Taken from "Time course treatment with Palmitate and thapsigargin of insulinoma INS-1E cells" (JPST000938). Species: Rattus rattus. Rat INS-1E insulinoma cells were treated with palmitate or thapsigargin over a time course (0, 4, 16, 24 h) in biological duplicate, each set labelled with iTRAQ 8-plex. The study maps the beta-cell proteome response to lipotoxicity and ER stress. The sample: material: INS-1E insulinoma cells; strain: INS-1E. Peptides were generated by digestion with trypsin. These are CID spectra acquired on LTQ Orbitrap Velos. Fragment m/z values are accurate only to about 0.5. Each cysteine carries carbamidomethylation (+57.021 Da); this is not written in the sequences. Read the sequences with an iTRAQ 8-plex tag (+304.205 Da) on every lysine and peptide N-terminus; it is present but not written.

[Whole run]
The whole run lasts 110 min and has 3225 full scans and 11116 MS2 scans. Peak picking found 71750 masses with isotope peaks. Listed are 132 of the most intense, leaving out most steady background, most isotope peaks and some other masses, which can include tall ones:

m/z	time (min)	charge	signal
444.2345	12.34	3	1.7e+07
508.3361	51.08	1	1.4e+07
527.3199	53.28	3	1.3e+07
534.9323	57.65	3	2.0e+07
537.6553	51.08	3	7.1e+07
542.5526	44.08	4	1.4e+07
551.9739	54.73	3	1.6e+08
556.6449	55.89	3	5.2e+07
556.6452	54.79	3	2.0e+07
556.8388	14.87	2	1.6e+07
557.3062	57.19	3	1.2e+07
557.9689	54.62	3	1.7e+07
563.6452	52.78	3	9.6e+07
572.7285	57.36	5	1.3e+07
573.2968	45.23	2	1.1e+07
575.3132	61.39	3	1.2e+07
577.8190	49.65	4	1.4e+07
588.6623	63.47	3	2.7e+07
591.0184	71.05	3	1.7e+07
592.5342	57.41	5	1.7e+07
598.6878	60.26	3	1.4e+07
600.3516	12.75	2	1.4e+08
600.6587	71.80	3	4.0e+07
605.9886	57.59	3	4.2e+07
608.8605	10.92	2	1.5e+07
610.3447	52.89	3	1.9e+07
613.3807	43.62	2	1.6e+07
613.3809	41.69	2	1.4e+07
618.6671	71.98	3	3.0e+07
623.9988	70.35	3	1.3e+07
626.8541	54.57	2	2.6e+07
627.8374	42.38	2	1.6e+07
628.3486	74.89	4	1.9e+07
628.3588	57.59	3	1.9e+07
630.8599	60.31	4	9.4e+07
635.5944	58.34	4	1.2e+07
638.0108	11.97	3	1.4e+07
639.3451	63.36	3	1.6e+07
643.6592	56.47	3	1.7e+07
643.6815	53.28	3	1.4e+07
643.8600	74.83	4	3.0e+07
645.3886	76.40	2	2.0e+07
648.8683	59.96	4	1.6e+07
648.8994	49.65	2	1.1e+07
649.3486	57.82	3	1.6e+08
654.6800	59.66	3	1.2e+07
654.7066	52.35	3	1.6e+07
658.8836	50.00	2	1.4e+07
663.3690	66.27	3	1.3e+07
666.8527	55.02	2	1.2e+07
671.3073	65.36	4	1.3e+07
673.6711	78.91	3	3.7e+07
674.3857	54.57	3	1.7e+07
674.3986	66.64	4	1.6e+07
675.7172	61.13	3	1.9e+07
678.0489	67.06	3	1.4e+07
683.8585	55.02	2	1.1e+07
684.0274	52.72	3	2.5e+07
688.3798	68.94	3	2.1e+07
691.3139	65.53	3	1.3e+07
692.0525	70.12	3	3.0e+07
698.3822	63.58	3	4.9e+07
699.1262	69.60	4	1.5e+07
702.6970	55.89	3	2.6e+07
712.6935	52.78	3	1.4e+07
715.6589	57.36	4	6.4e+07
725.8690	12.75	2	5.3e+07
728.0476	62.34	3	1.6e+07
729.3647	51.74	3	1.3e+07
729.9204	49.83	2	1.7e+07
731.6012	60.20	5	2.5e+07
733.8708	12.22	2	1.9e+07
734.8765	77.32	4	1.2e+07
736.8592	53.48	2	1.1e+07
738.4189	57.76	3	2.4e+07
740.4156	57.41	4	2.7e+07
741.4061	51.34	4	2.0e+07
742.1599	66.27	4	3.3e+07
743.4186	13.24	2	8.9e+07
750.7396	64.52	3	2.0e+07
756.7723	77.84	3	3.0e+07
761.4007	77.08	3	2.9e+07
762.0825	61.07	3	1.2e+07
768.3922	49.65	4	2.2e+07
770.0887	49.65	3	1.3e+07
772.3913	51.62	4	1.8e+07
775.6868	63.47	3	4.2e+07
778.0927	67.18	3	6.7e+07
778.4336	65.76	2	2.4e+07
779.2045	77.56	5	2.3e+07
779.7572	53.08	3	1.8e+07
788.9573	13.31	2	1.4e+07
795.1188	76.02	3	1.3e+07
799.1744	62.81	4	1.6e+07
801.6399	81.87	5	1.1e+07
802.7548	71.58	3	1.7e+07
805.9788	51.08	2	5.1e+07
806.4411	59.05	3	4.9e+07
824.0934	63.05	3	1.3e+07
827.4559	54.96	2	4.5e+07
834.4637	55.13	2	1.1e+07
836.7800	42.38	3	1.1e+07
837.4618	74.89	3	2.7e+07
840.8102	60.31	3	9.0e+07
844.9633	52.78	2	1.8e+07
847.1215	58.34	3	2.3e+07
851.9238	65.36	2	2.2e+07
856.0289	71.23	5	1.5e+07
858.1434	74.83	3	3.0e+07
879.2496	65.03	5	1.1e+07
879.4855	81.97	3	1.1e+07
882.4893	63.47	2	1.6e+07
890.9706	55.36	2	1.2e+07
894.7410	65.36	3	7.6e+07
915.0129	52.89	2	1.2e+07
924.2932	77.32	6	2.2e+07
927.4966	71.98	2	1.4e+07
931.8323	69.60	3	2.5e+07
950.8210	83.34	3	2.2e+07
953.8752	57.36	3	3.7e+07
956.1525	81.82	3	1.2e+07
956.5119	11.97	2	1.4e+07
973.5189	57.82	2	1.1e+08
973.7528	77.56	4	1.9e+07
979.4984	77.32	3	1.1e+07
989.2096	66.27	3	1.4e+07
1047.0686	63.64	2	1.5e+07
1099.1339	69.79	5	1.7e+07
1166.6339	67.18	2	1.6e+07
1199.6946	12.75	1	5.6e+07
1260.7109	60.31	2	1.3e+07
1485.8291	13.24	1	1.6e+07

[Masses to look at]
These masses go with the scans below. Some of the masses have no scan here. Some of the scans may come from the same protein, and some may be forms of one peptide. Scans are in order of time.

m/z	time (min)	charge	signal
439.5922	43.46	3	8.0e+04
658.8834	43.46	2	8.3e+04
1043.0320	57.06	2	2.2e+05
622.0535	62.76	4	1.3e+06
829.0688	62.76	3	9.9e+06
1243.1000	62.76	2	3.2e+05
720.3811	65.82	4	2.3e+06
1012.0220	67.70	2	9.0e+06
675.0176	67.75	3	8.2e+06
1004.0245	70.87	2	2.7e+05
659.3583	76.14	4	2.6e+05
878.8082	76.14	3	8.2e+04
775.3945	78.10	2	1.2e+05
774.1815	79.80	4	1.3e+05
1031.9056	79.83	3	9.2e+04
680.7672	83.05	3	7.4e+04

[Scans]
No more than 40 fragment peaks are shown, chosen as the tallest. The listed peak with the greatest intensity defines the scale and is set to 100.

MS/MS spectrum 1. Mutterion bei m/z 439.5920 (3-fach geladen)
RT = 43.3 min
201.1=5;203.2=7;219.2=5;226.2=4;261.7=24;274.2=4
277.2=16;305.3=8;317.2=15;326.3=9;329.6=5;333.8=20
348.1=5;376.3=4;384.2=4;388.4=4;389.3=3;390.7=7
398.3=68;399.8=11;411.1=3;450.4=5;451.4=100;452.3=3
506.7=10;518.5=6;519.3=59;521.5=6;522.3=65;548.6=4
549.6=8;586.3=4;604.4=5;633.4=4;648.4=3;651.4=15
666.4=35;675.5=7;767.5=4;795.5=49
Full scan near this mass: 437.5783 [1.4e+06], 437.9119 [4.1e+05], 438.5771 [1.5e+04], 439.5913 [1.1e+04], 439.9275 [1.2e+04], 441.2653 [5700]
Sequence: SSATSGAK
Estimated confidence: very likely
Alternative assignments: none found
Assigned peaks: 226.2 [y1^2+] | 261.7 [y2^2+] | 317.2 [b4-18^2+] | 326.3 [b4^2+] | 333.8 [y4^2+] | 384.2 [y5^2+] | 398.3 [b6^2+] | 451.4 [y1] | 452.3 [y1 M+1] | 522.3 [y2] | 633.4 [b4-18] | 648.4 [y4-18] | 651.4 [b4] | 666.4 [y4] | 767.5 [y5] | 795.5 [b6]

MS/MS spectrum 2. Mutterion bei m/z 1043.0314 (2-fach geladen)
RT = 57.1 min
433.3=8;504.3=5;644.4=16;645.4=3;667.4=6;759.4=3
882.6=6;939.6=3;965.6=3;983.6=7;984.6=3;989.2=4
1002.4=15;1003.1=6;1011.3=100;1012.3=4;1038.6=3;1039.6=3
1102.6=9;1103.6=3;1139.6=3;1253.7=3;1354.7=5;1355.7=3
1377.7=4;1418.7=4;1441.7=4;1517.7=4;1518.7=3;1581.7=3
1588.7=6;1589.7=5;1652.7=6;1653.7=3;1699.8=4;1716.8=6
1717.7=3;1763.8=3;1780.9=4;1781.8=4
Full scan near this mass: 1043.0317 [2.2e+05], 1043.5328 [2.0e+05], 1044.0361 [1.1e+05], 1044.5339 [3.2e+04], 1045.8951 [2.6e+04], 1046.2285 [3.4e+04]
Sequence: QAYTNTPM(ox)VDNELLR
Estimated confidence: near certain
Alternative assignments: none found
Assigned peaks: 433.3 [b1] | 504.3 [b2] | 644.4 [y5] | 645.4 [y5 M+1] | 667.4 [b3] | 759.4 [y6] | 882.6 [b5] | 965.6 [b6-18] | 983.6 [b6] | 984.6 [b6 M+1] | 1102.6 [y9] | 1103.6 [y9 M+1] | 1418.7 [y12] | 1441.7 [b10] | 1581.7 [y13] | 1652.7 [y14] | 1653.7 [y14 M+1] | 1780.9 [b13-17] | 1781.8 [b13-17 M+1]

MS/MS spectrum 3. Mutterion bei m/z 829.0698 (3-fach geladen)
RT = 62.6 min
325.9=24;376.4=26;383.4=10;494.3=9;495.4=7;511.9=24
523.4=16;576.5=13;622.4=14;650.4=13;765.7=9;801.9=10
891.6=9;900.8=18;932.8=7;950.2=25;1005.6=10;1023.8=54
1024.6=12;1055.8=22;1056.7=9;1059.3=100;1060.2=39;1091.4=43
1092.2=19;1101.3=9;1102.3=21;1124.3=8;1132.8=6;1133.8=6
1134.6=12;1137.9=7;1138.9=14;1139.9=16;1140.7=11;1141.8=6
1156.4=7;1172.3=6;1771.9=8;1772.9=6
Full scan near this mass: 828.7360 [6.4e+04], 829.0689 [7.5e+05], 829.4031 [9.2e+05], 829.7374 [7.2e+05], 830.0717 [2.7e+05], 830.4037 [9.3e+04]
Sequence: AFVSM(ox)VYSEEGAEDRTFAR
Estimated confidence: near certain
Alternative assignments: none found
Assigned peaks: 325.9 [y5^2+] | 376.4 [b1] | 383.4 [y6^2+] | 494.3 [y4] | 511.9 [y9^2+] | 523.4 [b2] | 576.5 [y10^2+] | 622.4 [b3] | 650.4 [y5] | 765.7 [y13^2+ or y6] | 932.8 [y16^2+] | 1055.8 [y18^2+] | 1134.6 [y10-17] | 1156.4 [b18^2+]

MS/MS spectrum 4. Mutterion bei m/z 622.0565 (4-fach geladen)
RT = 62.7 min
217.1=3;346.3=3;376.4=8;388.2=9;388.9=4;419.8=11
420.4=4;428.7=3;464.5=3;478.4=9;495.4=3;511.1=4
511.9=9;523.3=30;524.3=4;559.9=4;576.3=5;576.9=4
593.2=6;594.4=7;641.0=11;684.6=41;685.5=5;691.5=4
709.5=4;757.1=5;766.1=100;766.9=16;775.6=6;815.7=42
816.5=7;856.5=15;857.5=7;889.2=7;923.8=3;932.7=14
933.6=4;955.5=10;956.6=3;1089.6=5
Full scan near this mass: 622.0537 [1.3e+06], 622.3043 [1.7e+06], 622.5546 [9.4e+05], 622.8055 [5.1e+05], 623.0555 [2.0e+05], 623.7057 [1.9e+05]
The same neutral mass as scan 3, at another charge and at about the same time. The peaks in common include scan 3's b1, b2, y9^2+, y10^2+ and y16^2+.
Sequence: AFVSM(ox)VYSEEGAEDRTFAR
Estimated confidence: near certain
Alternative assignments: none found
Assigned peaks: 376.4 [b1] | 478.4 [b6^2+] | 495.4 [a2] | 511.1 [y13^3+] | 511.9 [y9^2+] | 523.3 [b2] | 524.3 [b2 M+1] | 576.3 [y10^2+] | 594.4 [a3] | 641.0 [y11^2+] | 684.6 [y12^2+] | 691.5 [b4-18] | 709.5 [b4] | 766.1 [y13^2+] | 815.7 [y14^2+] | 856.5 [b5] | 857.5 [b5 M+1] | 889.2 [y15^2+] | 932.7 [y16^2+] | 955.5 [b6] | 956.6 [b6 M+1]

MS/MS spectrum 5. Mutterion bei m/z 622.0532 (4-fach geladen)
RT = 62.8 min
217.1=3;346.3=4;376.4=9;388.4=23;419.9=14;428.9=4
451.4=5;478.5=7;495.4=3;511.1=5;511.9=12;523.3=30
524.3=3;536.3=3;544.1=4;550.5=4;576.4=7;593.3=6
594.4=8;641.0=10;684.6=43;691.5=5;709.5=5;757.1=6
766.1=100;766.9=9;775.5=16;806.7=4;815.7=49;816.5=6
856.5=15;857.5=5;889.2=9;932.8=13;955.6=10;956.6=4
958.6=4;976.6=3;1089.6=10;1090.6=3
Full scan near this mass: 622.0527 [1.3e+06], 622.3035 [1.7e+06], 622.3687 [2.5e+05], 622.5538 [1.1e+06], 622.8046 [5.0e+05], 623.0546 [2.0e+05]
Same neutral mass as scan 3, at another charge and at about the same time. Recurring here: scan 3's b1, b2, y9^2+, y10^2+ and y16^2+.
Sequence: AFVSM(ox)VYSEEGAEDRTFAR
Estimated confidence: near certain
Alternative assignments: none found
Assigned peaks: 376.4 [b1] | 495.4 [a2] | 511.9 [y9^2+] | 523.3 [b2] | 524.3 [b2 M+1] | 576.4 [y10^2+] | 594.4 [a3] | 641.0 [y11^2+] | 684.6 [y12^2+] | 691.5 [b4-18] | 709.5 [b4] | 757.1 [y13-18^2+] | 766.1 [y13^2+] | 815.7 [y14^2+] | 856.5 [b5] | 857.5 [b5 M+1] | 889.2 [y15^2+] | 932.8 [y16^2+] | 955.6 [b6] | 956.6 [b6 M+1]

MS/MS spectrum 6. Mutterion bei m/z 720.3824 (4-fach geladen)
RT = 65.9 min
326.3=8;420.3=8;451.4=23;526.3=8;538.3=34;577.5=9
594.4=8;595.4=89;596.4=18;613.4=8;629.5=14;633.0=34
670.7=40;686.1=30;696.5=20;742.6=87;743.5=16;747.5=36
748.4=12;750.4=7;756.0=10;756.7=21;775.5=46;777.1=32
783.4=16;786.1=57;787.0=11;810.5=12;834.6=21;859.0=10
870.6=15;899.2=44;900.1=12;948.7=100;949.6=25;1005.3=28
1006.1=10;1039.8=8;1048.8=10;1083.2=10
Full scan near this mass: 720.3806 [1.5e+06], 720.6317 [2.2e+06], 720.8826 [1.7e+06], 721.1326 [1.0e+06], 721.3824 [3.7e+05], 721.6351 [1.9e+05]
Sequence: unassigned

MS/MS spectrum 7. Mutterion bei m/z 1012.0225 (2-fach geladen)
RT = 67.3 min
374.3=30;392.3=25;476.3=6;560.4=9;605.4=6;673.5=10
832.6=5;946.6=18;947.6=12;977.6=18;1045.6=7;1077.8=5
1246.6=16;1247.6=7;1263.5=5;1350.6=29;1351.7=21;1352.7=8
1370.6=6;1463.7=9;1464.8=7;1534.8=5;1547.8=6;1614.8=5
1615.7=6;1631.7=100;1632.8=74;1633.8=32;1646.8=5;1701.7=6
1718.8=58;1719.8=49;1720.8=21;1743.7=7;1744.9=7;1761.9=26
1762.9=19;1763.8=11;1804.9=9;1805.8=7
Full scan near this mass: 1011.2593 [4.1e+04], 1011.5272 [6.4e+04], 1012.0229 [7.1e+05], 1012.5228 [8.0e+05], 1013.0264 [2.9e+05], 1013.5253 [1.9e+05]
Sequence: SPAISW(diox)VNNLEVDSR
Estimated confidence: very likely
Alternative assignments: none found
Assigned peaks: 392.3 [b1] | 476.3 [y4] | 560.4 [b3] | 605.4 [y5] | 673.5 [b4] | 832.6 [y7] | 946.6 [y8] | 947.6 [y8 M+1] | 1045.6 [y9] | 1077.8 [b7] | 1246.6 [y10-17] | 1247.6 [y10-17 M+1] | 1263.5 [y10] | 1350.6 [y11] | 1351.7 [y11 M+1] | 1463.7 [y12] | 1464.8 [y12 M+1] | 1534.8 [y13] | 1547.8 [b11] | 1614.8 [y14-17] | 1615.7 [y14-17 M+1] | 1631.7 [y14] | 1632.8 [y14 M+1] | 1646.8 [b12] | 1761.9 [b13] | 1762.9 [b13 M+1]

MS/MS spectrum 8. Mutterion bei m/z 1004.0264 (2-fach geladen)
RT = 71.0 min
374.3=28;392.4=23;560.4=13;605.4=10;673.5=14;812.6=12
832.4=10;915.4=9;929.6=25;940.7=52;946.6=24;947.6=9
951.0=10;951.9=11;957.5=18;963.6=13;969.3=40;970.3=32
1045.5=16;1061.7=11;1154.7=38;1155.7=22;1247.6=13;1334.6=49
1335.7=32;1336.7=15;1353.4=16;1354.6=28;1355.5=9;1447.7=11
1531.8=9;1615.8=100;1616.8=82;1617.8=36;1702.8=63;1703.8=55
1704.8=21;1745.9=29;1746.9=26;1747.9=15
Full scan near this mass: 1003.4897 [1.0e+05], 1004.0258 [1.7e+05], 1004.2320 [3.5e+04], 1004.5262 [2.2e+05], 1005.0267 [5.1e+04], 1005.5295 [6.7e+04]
Compared with scan 7, the neutral mass is about 15.99 Da lighter. The peaks in common include that scan's b1, b3, b4, y5, y7, y8 and y9. Shifted by that mass: that scan's b7 to 1061.7, b11 to 1531.8, b13 to 1745.9, y10 to 1247.6, y11 to 1334.6.
Sequence: SPAISW(ox)VNNLEVDSR
Estimated confidence: likely
Alternative assignments: none found
Assigned peaks: 392.4 [b1] | 560.4 [b3] | 605.4 [y5] | 673.5 [b4] | 832.4 [y7] | 946.6 [y8] | 947.6 [y8 M+1] | 1045.5 [y9] | 1061.7 [b7] | 1247.6 [y10] | 1334.6 [y11] | 1335.7 [y11 M+1] | 1447.7 [y12] | 1531.8 [b11] | 1615.8 [y14] | 1616.8 [y14 M+1] | 1745.9 [b13] | 1746.9 [b13 M+1]

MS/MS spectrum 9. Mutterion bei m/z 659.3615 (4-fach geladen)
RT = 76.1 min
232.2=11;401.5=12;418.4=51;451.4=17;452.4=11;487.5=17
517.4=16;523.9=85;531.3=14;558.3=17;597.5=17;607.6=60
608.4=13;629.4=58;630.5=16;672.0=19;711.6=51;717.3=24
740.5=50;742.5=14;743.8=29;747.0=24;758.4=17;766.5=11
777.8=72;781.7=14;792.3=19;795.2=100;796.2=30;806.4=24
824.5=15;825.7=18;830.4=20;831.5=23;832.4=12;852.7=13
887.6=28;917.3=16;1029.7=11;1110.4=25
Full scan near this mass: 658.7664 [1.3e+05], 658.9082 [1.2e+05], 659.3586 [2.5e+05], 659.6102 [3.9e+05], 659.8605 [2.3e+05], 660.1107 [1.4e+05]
Sequence: LVEREDFVEAVREEAAAVAAR
Estimated confidence: very likely
Alternative assignments: none found
Assigned peaks: 418.4 [b1] | 487.5 [y5] | 517.4 [b2] | 523.9 [b6^2+] | 558.3 [y6] | 597.5 [b7^2+] | 607.6 [y12^2+] | 629.4 [y7] | 630.5 [y7 M+1] | 672.0 [y13^2+] | 711.6 [b9^2+] | 747.0 [b10^2+] | 758.4 [y8] | 795.2 [y15^2+] | 852.7 [y16^2+] | 887.6 [y9] | 917.3 [y17^2+] | 1110.4 [b17^2+]

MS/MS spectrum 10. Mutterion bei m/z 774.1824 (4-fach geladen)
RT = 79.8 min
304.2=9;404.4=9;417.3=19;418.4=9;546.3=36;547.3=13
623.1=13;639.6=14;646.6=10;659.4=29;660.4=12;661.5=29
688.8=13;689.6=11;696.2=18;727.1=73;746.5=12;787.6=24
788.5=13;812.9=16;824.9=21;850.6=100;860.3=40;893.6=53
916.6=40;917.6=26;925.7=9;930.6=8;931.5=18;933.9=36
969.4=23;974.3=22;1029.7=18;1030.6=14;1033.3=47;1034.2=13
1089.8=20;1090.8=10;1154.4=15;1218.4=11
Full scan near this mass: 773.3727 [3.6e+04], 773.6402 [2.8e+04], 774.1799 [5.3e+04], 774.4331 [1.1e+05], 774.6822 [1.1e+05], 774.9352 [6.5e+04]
Sequence: VLKEQALQEAM(ox)AQLEQLELER
Estimated confidence: near certain
Alternative assignments: none found
Assigned peaks: 304.2 [y2] | 404.4 [b1] | 417.3 [y3] | 546.3 [y4] | 547.3 [y4 M+1] | 639.6 [b6^2+] | 659.4 [y5] | 660.4 [y5 M+1] | 688.8 [y11^2+] | 696.2 [b7^2+] | 787.6 [y6] | 824.9 [b9^2+] | 860.3 [b10^2+] | 916.6 [y7] | 917.6 [y7 M+1] | 933.9 [b11^2+] | 969.4 [b12^2+] | 1029.7 [y8] | 1030.6 [y8 M+1] | 1033.3 [b13^2+] | 1089.8 [b14^2+] | 1154.4 [b15^2+] | 1218.4 [b16^2+]

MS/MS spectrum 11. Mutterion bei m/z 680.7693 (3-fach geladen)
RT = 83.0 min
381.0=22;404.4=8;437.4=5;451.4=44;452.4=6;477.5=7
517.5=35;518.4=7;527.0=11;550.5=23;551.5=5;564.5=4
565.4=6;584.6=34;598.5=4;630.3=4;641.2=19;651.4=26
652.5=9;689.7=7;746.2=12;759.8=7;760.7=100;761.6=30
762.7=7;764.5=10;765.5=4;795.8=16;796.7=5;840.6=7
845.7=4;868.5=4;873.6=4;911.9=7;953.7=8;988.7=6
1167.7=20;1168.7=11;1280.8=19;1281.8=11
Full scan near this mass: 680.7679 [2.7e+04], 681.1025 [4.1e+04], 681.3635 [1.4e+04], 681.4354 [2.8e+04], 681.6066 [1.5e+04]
Sequence: VLPPELVDLPLVK
Estimated confidence: near certain
Alternative assignments: none found
Assigned peaks: 381.0 [y4^2+] | 404.4 [b1] | 437.4 [y5^2+] | 451.4 [y1] | 452.4 [y1 M+1] | 477.5 [b6^2+] | 517.5 [b2] | 518.4 [b2 M+1] | 527.0 [b7^2+] | 550.5 [y2] | 551.5 [y2 M+1] | 584.6 [b8^2+] | 641.2 [b9^2+] | 689.7 [b10^2+] | 746.2 [b11^2+] | 760.7 [y4] | 761.6 [y4 M+1] | 795.8 [b12^2+] | 840.6 [b5] | 873.6 [y5] | 953.7 [b6] | 988.7 [y6] | 1167.7 [b8] | 1168.7 [b8 M+1] | 1280.8 [b9] | 1281.8 [b9 M+1]

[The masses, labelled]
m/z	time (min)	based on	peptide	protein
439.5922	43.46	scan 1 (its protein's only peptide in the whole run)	SSATSGAK	Ift43 (rests on one peptide)
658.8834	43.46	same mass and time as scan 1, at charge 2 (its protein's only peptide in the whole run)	SSATSGAK	Ift43 (rests on one peptide)
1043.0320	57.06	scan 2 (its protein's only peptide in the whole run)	QAYTNTPM(ox)VDNELLR	Zc3h13 (rests on one peptide)
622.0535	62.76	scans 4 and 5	AFVSM(ox)VYSEEGAEDRTFAR	Smc1a
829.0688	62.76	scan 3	AFVSM(ox)VYSEEGAEDRTFAR	Smc1a
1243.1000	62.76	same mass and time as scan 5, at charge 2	AFVSM(ox)VYSEEGAEDRTFAR	Smc1a
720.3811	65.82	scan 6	unknown	-
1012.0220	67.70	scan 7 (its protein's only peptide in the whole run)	SPAISW(diox)VNNLEVDSR	Uggt1 (rests on one peptide)
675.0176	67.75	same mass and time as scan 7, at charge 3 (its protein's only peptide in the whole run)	SPAISW(diox)VNNLEVDSR	Uggt1 (rests on one peptide)
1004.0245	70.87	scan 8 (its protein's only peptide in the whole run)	SPAISW(ox)VNNLEVDSR (uncertain)	Uggt1, if the peptide is right (rests on one peptide)
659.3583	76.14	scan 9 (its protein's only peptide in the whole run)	LVEREDFVEAVREEAAAVAAR	Abtb1 (rests on one peptide)
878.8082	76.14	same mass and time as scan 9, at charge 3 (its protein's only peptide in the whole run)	LVEREDFVEAVREEAAAVAAR	Abtb1 (rests on one peptide)
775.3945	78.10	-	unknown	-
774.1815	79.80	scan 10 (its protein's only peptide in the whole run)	VLKEQALQEAM(ox)AQLEQLELER	Swap70 (rests on one peptide)
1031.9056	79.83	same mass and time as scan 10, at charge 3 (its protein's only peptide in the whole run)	VLKEQALQEAM(ox)AQLEQLELER	Swap70 (rests on one peptide)
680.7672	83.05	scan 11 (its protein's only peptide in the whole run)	VLPPELVDLPLVK	Lrch1 (rests on one peptide)